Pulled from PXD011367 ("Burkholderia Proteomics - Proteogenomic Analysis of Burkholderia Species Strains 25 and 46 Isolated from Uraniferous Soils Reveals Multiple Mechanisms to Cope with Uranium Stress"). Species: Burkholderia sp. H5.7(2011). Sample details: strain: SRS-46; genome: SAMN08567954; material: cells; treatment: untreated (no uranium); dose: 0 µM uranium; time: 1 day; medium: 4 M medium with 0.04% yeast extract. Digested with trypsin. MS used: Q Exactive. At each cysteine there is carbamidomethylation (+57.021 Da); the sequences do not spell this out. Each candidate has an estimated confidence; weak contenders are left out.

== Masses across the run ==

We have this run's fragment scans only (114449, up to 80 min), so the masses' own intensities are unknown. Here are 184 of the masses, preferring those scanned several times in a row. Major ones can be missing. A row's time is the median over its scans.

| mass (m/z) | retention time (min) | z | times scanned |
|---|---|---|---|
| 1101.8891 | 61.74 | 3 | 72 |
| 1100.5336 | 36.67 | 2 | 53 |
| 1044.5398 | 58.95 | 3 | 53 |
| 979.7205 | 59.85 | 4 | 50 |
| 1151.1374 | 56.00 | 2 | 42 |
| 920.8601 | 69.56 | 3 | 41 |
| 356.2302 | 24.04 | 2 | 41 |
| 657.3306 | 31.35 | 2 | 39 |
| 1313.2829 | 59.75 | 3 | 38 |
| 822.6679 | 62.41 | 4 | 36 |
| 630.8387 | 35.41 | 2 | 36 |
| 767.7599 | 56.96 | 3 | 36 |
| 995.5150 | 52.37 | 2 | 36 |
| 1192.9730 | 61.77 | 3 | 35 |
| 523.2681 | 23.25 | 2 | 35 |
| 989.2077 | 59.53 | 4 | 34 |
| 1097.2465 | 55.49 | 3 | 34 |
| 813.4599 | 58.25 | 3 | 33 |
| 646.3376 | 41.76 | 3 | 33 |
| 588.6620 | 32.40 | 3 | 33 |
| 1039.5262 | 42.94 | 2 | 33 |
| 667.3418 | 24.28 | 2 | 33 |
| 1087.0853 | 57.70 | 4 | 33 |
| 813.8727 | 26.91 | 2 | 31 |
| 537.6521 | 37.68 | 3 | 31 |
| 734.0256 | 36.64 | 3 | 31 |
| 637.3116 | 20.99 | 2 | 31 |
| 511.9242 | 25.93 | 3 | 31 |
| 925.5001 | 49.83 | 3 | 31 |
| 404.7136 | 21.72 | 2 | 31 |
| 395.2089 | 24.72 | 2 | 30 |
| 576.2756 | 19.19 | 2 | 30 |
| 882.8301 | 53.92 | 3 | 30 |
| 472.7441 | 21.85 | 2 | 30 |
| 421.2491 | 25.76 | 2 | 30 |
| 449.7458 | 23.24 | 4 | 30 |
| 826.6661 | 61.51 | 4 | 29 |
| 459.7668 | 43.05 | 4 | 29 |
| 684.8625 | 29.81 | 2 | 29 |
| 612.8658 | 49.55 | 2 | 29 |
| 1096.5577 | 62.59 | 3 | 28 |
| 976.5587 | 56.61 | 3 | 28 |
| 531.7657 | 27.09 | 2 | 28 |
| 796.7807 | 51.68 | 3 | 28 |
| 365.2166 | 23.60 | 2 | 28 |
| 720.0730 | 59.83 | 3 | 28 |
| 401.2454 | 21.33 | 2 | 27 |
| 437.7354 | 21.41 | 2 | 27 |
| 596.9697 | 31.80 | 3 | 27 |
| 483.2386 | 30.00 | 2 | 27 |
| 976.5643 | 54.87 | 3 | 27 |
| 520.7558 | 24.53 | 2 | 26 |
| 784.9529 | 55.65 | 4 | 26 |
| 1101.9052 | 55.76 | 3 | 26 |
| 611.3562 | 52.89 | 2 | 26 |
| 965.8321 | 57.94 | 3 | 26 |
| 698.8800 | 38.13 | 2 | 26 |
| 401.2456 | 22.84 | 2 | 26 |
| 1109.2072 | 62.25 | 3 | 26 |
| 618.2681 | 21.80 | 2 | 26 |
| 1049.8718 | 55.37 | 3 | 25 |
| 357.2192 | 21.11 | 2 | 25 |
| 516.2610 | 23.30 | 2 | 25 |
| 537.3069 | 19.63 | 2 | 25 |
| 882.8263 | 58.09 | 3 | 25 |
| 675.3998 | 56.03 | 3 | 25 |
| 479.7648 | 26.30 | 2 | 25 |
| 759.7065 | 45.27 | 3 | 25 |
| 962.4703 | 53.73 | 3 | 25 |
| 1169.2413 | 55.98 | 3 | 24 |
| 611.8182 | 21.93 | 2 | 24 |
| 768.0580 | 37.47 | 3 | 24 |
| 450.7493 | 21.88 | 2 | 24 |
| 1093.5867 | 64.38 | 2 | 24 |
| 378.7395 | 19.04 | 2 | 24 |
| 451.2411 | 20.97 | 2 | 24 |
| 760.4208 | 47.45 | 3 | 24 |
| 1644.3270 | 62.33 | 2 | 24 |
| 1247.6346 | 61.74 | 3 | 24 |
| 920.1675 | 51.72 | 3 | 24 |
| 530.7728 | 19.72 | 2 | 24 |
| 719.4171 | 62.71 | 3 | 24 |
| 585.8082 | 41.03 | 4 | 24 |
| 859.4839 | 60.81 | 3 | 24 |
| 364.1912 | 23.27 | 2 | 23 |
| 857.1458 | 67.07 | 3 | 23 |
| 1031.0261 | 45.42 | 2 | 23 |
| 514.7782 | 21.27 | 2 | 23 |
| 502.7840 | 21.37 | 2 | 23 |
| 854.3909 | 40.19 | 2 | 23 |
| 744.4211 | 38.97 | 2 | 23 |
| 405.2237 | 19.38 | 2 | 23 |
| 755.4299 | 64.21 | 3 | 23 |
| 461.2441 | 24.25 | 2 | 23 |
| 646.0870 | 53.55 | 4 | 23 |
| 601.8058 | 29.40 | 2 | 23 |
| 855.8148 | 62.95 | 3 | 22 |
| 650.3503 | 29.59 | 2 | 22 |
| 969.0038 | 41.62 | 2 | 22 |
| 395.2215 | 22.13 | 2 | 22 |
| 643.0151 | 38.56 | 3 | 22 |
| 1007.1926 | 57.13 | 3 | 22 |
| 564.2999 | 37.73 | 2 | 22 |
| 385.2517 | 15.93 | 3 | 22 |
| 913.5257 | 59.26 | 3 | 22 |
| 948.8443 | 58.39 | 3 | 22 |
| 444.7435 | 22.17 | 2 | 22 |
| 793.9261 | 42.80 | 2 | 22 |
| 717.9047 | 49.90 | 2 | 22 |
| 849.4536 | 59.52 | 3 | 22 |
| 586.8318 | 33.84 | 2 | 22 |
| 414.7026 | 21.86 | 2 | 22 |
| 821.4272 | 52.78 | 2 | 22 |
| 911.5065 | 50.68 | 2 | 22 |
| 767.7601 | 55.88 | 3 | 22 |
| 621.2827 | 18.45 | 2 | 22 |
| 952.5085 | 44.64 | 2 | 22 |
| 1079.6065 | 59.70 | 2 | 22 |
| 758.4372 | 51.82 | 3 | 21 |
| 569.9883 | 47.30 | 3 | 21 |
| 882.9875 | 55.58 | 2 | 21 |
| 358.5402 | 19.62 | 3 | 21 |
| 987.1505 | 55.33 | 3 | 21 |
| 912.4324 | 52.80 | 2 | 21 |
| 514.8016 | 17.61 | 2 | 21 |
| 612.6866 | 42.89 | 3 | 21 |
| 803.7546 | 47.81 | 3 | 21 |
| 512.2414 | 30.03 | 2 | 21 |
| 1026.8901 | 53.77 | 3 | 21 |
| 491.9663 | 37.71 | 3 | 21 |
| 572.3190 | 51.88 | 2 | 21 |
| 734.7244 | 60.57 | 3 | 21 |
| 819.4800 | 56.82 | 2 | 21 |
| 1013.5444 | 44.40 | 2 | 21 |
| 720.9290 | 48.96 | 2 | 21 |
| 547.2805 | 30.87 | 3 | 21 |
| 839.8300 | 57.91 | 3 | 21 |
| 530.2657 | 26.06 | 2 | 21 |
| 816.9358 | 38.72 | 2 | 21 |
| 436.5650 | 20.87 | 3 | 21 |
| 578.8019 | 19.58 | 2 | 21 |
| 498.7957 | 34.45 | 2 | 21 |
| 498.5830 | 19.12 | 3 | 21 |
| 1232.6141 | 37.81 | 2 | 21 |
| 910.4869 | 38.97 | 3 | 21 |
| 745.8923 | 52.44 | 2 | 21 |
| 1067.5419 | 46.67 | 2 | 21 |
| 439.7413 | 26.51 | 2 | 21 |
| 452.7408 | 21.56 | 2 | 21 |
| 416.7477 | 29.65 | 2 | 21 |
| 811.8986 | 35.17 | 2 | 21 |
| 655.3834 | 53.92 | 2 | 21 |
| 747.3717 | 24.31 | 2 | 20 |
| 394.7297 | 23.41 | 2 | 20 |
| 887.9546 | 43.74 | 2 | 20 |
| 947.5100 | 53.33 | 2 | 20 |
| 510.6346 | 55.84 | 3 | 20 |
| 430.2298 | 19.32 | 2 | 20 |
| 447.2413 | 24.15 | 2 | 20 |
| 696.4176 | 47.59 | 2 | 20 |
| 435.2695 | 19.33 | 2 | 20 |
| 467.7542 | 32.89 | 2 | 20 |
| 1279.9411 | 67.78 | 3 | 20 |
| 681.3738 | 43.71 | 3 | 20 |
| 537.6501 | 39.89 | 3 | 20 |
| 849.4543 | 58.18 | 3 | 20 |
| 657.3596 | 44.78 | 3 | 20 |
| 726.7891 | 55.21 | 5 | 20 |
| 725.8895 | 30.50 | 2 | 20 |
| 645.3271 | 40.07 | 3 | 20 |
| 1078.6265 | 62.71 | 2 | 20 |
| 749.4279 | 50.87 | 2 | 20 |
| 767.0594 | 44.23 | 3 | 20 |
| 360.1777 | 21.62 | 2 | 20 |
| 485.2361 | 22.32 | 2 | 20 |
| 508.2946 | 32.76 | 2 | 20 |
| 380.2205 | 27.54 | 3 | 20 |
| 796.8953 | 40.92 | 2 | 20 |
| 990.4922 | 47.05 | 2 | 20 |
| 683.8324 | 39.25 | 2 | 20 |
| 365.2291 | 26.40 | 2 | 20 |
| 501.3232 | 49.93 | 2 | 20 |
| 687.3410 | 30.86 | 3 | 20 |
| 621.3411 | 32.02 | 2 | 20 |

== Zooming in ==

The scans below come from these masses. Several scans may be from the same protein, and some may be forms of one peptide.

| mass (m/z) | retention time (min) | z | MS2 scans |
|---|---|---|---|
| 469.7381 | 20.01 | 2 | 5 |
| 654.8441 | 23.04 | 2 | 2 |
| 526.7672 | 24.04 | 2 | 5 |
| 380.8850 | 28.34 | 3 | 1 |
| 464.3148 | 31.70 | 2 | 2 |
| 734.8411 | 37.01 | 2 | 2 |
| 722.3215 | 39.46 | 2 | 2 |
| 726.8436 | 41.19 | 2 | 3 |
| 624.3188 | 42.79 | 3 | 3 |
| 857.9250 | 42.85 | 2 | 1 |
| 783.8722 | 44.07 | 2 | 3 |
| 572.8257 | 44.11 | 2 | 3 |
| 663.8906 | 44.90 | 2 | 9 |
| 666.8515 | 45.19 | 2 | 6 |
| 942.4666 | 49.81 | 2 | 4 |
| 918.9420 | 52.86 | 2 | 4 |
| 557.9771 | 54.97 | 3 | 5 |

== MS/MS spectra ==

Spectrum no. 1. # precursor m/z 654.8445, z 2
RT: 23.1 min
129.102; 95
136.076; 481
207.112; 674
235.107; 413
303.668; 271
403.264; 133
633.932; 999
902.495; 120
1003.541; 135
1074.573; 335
Proposed sequence: AYATEQIEKQK
P(correct): 90%
Annotated peaks: 129.102 = y1-H2O; 136.076 = immonium Y; 207.112 = a2; 235.107 = b2; 403.264 = y3; 902.495 = y7; 1003.541 = y8; 1074.573 = y9

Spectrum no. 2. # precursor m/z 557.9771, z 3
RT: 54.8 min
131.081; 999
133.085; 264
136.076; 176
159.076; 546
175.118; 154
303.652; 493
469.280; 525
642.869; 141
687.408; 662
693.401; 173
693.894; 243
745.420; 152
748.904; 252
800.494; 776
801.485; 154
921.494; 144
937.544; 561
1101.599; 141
Proposed sequence: SAQTALYHLTQGLLR
P(correct): 99%
Annotated peaks: 131.081 = a2; 136.076 = immonium Y; 159.076 = b2; 175.118 = y1; 469.280 = y8^2; 642.869 = y11^2; 687.408 = y6; 693.401 = y12^2; 748.904 = y13-NH3^2; 800.494 = y7; 937.544 = y8

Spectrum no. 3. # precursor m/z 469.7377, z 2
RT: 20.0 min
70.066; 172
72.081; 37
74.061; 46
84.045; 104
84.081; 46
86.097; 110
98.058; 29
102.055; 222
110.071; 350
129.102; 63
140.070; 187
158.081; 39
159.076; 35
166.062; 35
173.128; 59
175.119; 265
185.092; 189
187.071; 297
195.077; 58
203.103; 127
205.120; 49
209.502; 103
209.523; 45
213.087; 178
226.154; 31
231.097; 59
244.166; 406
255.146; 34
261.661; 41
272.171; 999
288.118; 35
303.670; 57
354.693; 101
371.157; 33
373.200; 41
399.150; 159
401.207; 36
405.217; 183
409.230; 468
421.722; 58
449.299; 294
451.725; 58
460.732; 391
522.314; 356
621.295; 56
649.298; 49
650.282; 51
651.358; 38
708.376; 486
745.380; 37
Proposed sequence: ETGELHPR
P(correct): 99%
Annotated peaks: 70.066 = immonium P; 74.061 = immonium T; 84.045 = immonium E-H2O; 86.097 = immonium L/I; 102.055 = a1; 110.071 = immonium H; 159.076 = int TG; 175.119 = y1; 187.071 = int GE; 203.103 = a2; 213.087 = b2-H2O; 231.097 = b2; 255.146 = y2-NH3; 261.661 = y4^2; 272.171 = y2; 288.118 = b3; 354.693 = y6^2; 399.150 = b4-H2O; 405.217 = y7^2; 409.230 = y3; 460.732 = precursor-H2O^2; 522.314 = y4; 649.298 = b6-H2O; 651.358 = y5; 708.376 = y6

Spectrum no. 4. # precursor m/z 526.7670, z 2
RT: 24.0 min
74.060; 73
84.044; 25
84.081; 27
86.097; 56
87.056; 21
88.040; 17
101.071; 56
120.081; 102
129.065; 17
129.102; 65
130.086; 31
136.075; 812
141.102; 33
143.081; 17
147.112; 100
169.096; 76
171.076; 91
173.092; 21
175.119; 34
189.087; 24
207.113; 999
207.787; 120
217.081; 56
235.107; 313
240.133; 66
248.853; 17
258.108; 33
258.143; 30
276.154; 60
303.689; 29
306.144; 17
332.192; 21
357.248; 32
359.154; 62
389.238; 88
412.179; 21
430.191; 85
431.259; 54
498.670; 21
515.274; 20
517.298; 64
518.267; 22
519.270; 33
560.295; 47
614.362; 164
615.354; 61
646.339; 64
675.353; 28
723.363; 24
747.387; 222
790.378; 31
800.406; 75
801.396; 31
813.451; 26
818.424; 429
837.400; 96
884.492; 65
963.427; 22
Compared with scan 1, the neutral mass is about 256.15 Da lighter. The peaks in common include scan 1's b2. Shifted by that mass: scan 1's y3 to 147.112 (y1 here), y7 to 646.339 (y5 here), y8 to 747.387 (y6 here), y9 to 818.424 (y7 here).
Proposed sequence: AYATEQIEK
P(correct): 99%
Annotated peaks: 74.060 = immonium T; 84.044 = immonium E-H2O; 84.081 = immonium K-NH3; 86.097 = immonium L/I; 101.071 = immonium Q; 129.102 = y1-H2O; 130.086 = y1-NH3; 136.075 = immonium Y; 147.112 = y1; 173.092 = int AT; 207.113 = a2; 235.107 = b2; 258.108 = int EQ; 258.143 = y2-H2O; 276.154 = y2; 306.144 = b3; 359.154 = int TEQ; 389.238 = y3; 430.191 = int ATEQ; 517.298 = y4; 646.339 = y5; 747.387 = y6; 800.406 = y7-H2O; 801.396 = y7-NH3; 818.424 = y7

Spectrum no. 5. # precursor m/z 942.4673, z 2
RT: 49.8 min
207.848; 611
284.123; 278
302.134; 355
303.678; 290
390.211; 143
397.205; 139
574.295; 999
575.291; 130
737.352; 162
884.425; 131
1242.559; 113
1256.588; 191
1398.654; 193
Proposed sequence: ETALAGVDATAFYPSWGK
P(correct): 90%
Annotated peaks: 284.123 = b3-H2O; 302.134 = b3; 390.211 = y3; 397.205 = b4-H2O; 574.295 = y5; 737.352 = y6; 884.425 = y7; 1242.559 = y11; 1398.654 = y13

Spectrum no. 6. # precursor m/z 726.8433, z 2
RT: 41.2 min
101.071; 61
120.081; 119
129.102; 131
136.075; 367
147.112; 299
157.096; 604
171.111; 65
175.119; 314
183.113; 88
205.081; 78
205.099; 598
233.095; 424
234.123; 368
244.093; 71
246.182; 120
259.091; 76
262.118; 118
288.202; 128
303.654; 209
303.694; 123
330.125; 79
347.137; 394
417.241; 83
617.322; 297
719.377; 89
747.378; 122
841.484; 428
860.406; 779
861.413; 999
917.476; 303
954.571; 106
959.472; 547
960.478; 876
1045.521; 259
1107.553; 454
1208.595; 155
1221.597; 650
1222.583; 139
Proposed sequence: TMNFVNEAEEIR
P(correct): 50%
Runners-up: TMNFVNEAEELR 50%
Annotated peaks, taking the likeliest candidate: 120.081 = immonium F; 175.119 = y1; 205.099 = a2; 233.095 = b2; 288.202 = y2; 330.125 = int EAE; 347.137 = b3; 417.241 = y3; 617.322 = y5; 860.406 = y7; 959.472 = y8

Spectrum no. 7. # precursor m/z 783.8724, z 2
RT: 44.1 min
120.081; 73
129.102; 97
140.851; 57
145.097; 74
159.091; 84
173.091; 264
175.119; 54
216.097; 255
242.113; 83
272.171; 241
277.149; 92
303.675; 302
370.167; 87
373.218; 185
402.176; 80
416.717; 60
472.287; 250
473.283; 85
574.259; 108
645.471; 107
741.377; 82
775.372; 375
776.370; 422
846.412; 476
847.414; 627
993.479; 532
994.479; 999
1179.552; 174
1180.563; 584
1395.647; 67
Proposed sequence: ATSQWFAGMDVTPR
P(correct): 99%
Annotated peaks: 120.081 = immonium F; 145.097 = a2; 159.091 = immonium W; 173.091 = b2; 175.119 = y1; 216.097 = int SQ; 242.113 = b3-H2O; 272.171 = y2; 370.167 = b4-H2O; 373.218 = y3; 402.176 = int SQW; 472.287 = y4; 574.259 = b5; 775.372 = y7; 846.412 = y8; 993.479 = y9; 1179.552 = y10

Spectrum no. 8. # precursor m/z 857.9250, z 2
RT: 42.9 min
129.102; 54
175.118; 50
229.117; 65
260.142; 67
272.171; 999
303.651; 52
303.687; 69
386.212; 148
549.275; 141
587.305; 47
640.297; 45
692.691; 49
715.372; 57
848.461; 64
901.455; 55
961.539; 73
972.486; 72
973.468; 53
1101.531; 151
Proposed sequence: VEQSGIEAWQSLDPR
P(correct): 99%
Annotated peaks: 175.118 = y1; 229.117 = b2; 272.171 = y2; 587.305 = y5; 715.372 = y6; 901.455 = y7; 972.486 = y8; 1101.531 = y9
Probable co-eluting peptide: IDDPDAQLSLVYPNR/2 at m/z 858.43, with 386.212 = y3; 549.275 = y4; 848.461 = y7; 961.539 = y8

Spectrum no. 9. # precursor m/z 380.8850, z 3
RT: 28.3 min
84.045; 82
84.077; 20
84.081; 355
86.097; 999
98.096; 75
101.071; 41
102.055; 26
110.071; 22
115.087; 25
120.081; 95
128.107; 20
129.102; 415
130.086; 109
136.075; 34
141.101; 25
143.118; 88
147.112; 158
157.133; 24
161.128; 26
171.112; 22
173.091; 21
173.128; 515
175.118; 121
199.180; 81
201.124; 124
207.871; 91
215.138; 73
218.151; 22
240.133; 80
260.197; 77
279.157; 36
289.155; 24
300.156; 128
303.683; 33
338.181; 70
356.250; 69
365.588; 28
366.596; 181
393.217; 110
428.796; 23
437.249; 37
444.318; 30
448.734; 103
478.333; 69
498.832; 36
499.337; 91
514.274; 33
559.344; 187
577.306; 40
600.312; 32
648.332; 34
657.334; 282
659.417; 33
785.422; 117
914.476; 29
Proposed sequence: IIEKGYVYR
P(correct): 99%
Annotated peaks: 84.045 = immonium E-H2O; 84.081 = immonium K-NH3; 86.097 = immonium L/I; 102.055 = immonium E; 136.075 = immonium Y; 175.118 = y1; 199.180 = a2; 338.181 = y2; 393.217 = y6^2; 437.249 = y3; 448.734 = y7-H2O^2; 514.274 = y8^2; 600.312 = y4; 657.334 = y5; 785.422 = y6; 914.476 = y7

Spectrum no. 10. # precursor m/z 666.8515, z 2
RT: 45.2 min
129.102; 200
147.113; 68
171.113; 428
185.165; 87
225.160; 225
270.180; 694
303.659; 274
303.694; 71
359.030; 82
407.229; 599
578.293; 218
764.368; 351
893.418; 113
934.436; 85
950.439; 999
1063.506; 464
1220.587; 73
Proposed sequence: LGVLGDWANPYK
P(correct): 99%
Annotated peaks: 129.102 = y1-H2O; 147.113 = y1; 171.113 = b2; 270.180 = b3; 407.229 = y3; 893.418 = y7; 950.439 = y8; 1063.506 = y9

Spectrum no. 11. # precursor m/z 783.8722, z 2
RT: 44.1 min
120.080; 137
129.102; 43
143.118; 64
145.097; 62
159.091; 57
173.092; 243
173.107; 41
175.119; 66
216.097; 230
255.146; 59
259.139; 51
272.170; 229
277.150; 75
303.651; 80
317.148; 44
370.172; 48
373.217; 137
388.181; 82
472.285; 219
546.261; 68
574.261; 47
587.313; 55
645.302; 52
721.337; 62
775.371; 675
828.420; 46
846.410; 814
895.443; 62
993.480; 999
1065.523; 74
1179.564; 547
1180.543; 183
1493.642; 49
The same precursor as scan 7 and at about the same time. The peaks in common include that scan's y1, y2, y3, y4, y7, y8, y9 and y10.
Proposed sequence: ATSQWFAGMDVTPR
P(correct): 99%
Annotated peaks: 120.080 = immonium F; 145.097 = a2; 159.091 = immonium W; 173.092 = b2; 175.119 = y1; 216.097 = int SQ; 255.146 = y2-NH3; 272.170 = y2; 370.172 = b4-H2O; 373.217 = y3; 388.181 = b4; 472.285 = y4; 574.261 = b5; 587.313 = y5; 645.302 = y11-H2O^2; 721.337 = b6; 775.371 = y7; 846.410 = y8; 993.480 = y9; 1179.564 = y10

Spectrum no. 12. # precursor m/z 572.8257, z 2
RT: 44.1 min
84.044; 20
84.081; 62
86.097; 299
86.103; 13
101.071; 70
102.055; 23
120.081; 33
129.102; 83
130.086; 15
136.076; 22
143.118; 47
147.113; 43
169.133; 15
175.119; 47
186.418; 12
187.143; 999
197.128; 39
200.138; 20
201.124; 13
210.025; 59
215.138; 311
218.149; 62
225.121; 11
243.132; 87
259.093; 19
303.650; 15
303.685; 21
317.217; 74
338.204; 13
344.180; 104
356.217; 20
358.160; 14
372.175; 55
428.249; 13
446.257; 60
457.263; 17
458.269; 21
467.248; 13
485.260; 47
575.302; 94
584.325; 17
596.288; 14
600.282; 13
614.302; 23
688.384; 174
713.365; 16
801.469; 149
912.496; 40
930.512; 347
Proposed sequence: TLELLEEVAK
P(correct): 99%
Annotated peaks: 84.044 = immonium E-H2O; 84.081 = immonium K-NH3; 86.097 = immonium L/I; 102.055 = immonium E; 129.102 = y1-H2O; 130.086 = y1-NH3; 147.113 = y1; 187.143 = a2; 197.128 = b2-H2O; 200.138 = y2-H2O; 201.124 = y2-NH3; 215.138 = b2; 218.149 = y2; 225.121 = int LE-H2O; 243.132 = int LE; 259.093 = int EE; 317.217 = y3; 338.204 = int LEL-H2O; 344.180 = b3; 356.217 = int LEL; 358.160 = int EEV; 372.175 = int LEE; 428.249 = y4-H2O; 446.257 = y4; 457.263 = b4; 485.260 = int ELLE; 575.302 = y5; 688.384 = y6; 801.469 = y7; 912.496 = y8-H2O; 930.512 = y8

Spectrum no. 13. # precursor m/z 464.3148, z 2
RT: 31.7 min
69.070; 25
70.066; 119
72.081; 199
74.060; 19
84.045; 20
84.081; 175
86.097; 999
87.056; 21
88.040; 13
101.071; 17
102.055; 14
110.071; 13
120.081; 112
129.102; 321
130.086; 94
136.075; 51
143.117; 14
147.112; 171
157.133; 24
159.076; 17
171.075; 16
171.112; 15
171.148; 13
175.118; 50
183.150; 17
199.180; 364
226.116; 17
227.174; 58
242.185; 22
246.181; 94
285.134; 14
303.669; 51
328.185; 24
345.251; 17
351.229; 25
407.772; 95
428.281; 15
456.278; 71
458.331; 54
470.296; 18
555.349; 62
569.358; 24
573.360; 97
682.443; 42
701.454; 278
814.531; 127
Proposed sequence: ILKDIVVK
P(correct): 99%
Annotated peaks: 72.081 = immonium V; 84.081 = immonium K-NH3; 86.097 = immonium L/I; 88.040 = immonium D; 129.102 = y1-H2O; 130.086 = y1-NH3; 147.112 = y1; 199.180 = a2; 227.174 = b2; 242.185 = int LK; 246.181 = y2; 328.185 = int DIV; 345.251 = y3; 351.229 = y6^2; 407.772 = y7^2; 456.278 = int KDIV; 458.331 = y4; 470.296 = b4; 555.349 = y5-H2O; 573.360 = y5; 682.443 = b6; 701.454 = y6; 814.531 = y7

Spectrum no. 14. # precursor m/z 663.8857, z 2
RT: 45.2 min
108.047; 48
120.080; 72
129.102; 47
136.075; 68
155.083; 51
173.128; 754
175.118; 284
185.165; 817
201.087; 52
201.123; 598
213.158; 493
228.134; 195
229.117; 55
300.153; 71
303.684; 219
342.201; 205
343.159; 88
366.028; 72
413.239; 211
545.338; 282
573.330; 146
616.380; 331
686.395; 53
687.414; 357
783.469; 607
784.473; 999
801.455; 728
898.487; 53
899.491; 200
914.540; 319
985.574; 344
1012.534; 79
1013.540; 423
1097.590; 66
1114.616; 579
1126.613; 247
Proposed sequence: IVEALNAAGSLLR
P(correct): 90%
Annotated peaks: 173.128 = int SL-CO; 175.118 = y1; 185.165 = a2; 201.087 = int EA; 201.123 = int SL; 213.158 = b2; 228.134 = int LN; 229.117 = int VE; 300.153 = int VEA; 342.201 = b3; 413.239 = b4; 545.338 = y5; 616.380 = y6; 687.414 = y7; 801.455 = y8; 914.540 = y9; 985.574 = y10; 1097.590 = y11-NH3; 1114.616 = y11

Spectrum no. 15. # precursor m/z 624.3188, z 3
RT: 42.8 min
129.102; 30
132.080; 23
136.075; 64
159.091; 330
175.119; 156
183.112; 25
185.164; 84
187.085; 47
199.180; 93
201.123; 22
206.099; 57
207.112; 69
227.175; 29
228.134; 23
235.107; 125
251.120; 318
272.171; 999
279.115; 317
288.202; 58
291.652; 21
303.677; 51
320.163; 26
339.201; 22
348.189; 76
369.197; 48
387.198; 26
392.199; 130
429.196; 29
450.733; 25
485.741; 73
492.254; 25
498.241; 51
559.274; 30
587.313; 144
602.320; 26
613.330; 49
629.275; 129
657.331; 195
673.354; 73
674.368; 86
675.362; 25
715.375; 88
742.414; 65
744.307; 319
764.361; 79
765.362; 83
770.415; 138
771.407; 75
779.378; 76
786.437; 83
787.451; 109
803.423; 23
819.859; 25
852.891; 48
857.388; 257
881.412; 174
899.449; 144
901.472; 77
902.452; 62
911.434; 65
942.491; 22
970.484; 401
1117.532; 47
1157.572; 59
Compared with scan 8, this peptide measures about 156.10 Da heavier. The peaks in common include that scan's y1, y2, y5 and y6.
Proposed sequence: RVEQSGIEAWQSLDPR
P(correct): 99%
Annotated peaks: 159.091 = immonium W; 175.119 = y1; 272.171 = y2; 291.652 = b5-H2O^2; 320.163 = b6-H2O^2; 387.198 = y3; 587.313 = y5; 657.331 = b6; 715.375 = y6; 742.414 = a7; 770.415 = b7; 899.449 = b8

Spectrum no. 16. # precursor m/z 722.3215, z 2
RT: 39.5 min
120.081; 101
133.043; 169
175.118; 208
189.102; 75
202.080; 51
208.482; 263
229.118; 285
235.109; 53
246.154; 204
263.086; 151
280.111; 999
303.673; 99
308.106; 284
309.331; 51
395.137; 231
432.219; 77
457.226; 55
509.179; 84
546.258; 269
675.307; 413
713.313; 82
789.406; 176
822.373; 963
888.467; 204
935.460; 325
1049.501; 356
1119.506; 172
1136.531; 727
Proposed sequence: CFSNLFENGEAR
P(correct): 99%
Annotated peaks: 120.081 = immonium F; 133.043 = a1; 175.118 = y1; 202.080 = int SN; 235.109 = int FS; 246.154 = y2; 280.111 = a2; 308.106 = b2; 395.137 = b3; 432.219 = y4; 509.179 = b4; 546.258 = y5; 675.307 = y6; 713.313 = precursor-H2O^2; 822.373 = y7; 935.460 = y8; 1049.501 = y9; 1119.506 = y10-NH3; 1136.531 = y10

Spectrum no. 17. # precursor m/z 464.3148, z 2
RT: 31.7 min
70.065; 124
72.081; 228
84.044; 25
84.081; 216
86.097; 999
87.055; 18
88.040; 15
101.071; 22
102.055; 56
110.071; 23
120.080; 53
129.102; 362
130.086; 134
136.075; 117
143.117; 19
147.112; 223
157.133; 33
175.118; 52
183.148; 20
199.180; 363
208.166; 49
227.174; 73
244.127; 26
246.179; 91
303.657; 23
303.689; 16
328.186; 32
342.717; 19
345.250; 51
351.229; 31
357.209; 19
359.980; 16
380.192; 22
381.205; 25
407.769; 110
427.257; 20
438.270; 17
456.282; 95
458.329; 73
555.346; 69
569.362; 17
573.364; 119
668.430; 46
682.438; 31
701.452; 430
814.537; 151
Same precursor as scan 13 and at about the same time. Recurring here: scan 13's y2, y3, y4, y5, y6, y6^2, y7 and y7^2.
Proposed sequence: ILKDIVVK
P(correct): 99%
Annotated peaks: 72.081 = immonium V; 84.081 = immonium K-NH3; 86.097 = immonium L/I; 88.040 = immonium D; 129.102 = y1-H2O; 130.086 = y1-NH3; 147.112 = y1; 199.180 = a2; 227.174 = b2; 244.127 = int KD; 246.179 = y2; 328.186 = int DIV; 342.717 = y6-NH3^2; 345.250 = y3; 351.229 = y6^2; 357.209 = int LKD; 407.769 = y7^2; 456.282 = int KDIV; 458.329 = y4; 555.346 = y5-H2O; 573.364 = y5; 682.438 = b6; 701.452 = y6; 814.537 = y7

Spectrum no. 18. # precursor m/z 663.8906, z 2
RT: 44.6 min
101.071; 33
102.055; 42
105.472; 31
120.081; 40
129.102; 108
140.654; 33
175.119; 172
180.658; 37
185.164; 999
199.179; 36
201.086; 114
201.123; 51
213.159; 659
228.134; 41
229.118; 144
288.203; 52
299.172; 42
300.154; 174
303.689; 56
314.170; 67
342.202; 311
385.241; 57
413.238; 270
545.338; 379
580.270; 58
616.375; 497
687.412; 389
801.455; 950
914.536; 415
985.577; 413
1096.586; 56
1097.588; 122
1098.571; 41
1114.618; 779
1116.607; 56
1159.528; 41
Same precursor as scan 14. Shared peaks include that scan's y1, y5, y6, y7, y8, y9, y10 and y11.
Proposed sequence: IVEALNAAGSLLR
P(correct): 99%
Annotated peaks: 102.055 = immonium E; 175.119 = y1; 185.164 = a2; 201.086 = int EA; 201.123 = int SL; 213.159 = b2; 228.134 = int LN; 229.118 = int VE; 288.203 = y2; 299.172 = int ALN; 300.154 = int VEA; 314.170 = int EAL; 342.202 = b3; 385.241 = a4; 413.238 = b4; 545.338 = y5; 616.375 = y6; 687.412 = y7; 801.455 = y8; 914.536 = y9; 985.577 = y10; 1097.588 = y11-NH3; 1114.618 = y11

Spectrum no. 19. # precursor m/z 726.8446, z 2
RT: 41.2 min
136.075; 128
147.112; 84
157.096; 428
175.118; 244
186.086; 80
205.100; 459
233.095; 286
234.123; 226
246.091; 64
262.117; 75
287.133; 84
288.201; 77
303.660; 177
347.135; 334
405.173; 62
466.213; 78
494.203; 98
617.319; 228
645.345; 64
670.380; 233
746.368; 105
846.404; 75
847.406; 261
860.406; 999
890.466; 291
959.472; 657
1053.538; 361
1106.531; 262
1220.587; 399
Proposed sequence: TMNFVNEAEEIR
P(correct): 50%
Runners-up: TMNFVNEAEELR 50%
Annotated peaks, taking the likeliest candidate: 175.118 = y1; 205.100 = a2; 233.095 = b2; 234.123 = int NF-CO; 246.091 = int MN; 262.117 = int NF; 288.201 = y2; 347.135 = b3; 494.203 = b4; 617.319 = y5; 746.368 = y6; 860.406 = y7; 959.472 = y8; 1106.531 = y9; 1220.587 = y10

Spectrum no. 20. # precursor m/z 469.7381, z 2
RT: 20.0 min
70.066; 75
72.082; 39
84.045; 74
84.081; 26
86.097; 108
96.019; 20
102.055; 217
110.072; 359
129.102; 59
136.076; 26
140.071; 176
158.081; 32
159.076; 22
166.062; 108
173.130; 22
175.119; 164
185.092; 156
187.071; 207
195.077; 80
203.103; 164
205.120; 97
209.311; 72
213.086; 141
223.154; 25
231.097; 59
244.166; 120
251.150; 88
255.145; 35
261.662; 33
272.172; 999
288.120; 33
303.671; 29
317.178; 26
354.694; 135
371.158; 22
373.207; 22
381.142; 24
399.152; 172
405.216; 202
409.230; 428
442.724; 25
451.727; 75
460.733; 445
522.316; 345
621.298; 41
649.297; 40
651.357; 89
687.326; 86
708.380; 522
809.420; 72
The same precursor as scan 3 and at about the same time. Shared peaks include that scan's y2, y3, y4, y4^2, y5, y6, y6^2 and y7^2.
Proposed sequence: ETGELHPR
P(correct): 99%
Annotated peaks: 70.066 = immonium P; 84.045 = immonium E-H2O; 86.097 = immonium L/I; 102.055 = a1; 110.072 = immonium H; 159.076 = int TG; 175.119 = y1; 187.071 = int GE; 203.103 = a2; 213.086 = b2-H2O; 223.154 = int LH-CO; 231.097 = b2; 251.150 = int LH; 255.145 = y2-NH3; 261.662 = y4^2; 272.172 = y2; 288.120 = b3; 317.178 = y5-H2O^2; 354.694 = y6^2; 399.152 = b4-H2O; 405.216 = y7^2; 409.230 = y3; 460.733 = precursor-H2O^2; 522.316 = y4; 649.297 = b6-H2O; 651.357 = y5; 708.380 = y6; 809.420 = y7

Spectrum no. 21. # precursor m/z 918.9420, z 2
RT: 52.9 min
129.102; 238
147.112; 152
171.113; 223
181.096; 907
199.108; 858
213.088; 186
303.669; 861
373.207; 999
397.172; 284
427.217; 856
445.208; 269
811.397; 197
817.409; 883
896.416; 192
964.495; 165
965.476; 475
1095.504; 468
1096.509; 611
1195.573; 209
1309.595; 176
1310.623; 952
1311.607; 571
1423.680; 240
Proposed sequence: TDPTIDVMFPFAEPEK
P(correct): 90%
Annotated peaks: 129.102 = y1-H2O; 147.112 = y1; 373.207 = y3; 397.172 = b4-H2O; 427.217 = int DPTI; 445.208 = int PFAE; 817.409 = y7; 964.495 = y8; 1095.504 = y9; 1096.509 = y9 iso1; 1309.595 = y11

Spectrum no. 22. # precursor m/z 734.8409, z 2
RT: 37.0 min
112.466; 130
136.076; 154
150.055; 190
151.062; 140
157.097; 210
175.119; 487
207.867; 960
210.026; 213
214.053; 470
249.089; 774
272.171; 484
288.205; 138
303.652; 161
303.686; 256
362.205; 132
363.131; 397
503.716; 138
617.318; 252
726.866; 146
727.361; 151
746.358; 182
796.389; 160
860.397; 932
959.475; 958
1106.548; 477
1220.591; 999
Proposed sequence: TM(+15.99)NFVNEAEEIR
P(correct): 50%
Runners-up: TM(+15.99)NFVNEAEELR 50%
Annotated peaks, taking the likeliest candidate: 175.119 = y1; 249.089 = b2; 288.205 = y2; 363.131 = b3; 617.318 = y5; 746.358 = y6; 860.397 = y7; 959.475 = y8; 1106.548 = y9; 1220.591 = y10

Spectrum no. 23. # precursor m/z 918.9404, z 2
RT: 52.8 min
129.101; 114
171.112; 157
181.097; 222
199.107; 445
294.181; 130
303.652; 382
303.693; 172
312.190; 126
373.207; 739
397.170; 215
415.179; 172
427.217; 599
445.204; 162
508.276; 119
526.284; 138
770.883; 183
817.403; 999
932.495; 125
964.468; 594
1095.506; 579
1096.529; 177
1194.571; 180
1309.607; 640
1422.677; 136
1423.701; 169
Same precursor as scan 21 and at about the same time. Recurring here: scan 21's y3, y7, y9 and y11.
Proposed sequence: TDPTIDVMFPFAEPEK
P(correct): 90%
Annotated peaks: 129.101 = y1-H2O; 171.112 = int PT-CO; 181.097 = int PT-H2O; 199.107 = int PT; 294.181 = int PTI-H2O; 312.190 = int PTI; 373.207 = y3; 397.170 = b4-H2O; 415.179 = b4; 427.217 = int DPTI; 445.204 = int PFAE; 526.284 = int PTIDV; 817.403 = y7; 964.468 = y8; 1095.506 = y9; 1194.571 = y10; 1309.607 = y11; 1422.677 = y12

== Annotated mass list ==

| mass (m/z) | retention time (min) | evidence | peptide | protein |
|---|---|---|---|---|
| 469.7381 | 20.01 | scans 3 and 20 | ETGELHPR | ileS |
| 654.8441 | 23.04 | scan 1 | AYATEQIEKQK | ileS |
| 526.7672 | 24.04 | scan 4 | AYATEQIEK | ileS |
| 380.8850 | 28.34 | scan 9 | IIEKGYVYR | ileS |
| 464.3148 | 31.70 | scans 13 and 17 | ILKDIVVK | ileS |
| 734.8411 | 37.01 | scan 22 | TM(+15.99)NFVNEAEEIR (I or L uncertain) | ileS |
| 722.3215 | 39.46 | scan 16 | CFSNLFENGEAR | a variant or close relative of ileS |
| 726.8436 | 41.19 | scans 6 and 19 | TMNFVNEAEEIR (I or L uncertain) | ileS |
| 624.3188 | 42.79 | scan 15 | RVEQSGIEAWQSLDPR | a variant or close relative of ileS |
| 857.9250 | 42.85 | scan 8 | VEQSGIEAWQSLDPR | a variant or close relative of ileS |
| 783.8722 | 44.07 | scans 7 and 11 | ATSQWFAGMDVTPR | ileS |
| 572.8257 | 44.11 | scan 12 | TLELLEEVAK | ileS |
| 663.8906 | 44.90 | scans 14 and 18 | IVEALNAAGSLLR | ileS |
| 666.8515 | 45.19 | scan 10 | LGVLGDWANPYK | ileS |
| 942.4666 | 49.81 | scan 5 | ETALAGVDATAFYPSWGK | a variant or close relative of ileS |
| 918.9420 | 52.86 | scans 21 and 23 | TDPTIDVMFPFAEPEK | a variant or close relative of ileS |
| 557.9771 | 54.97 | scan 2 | SAQTALYHLTQGLLR | a variant or close relative of ileS |

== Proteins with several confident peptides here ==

- Scans 1, 2, 3, 4, 5, 6, 7, 8, 9, 10, 11, 12, 13, 14, 15, 16, 17, 18, 19, 20, 21, 22 and 23: 16 peptides of Isoleucine--tRNA ligase (ileS, A0A2S8J180, Burkholderia cepacia) or of its close relatives.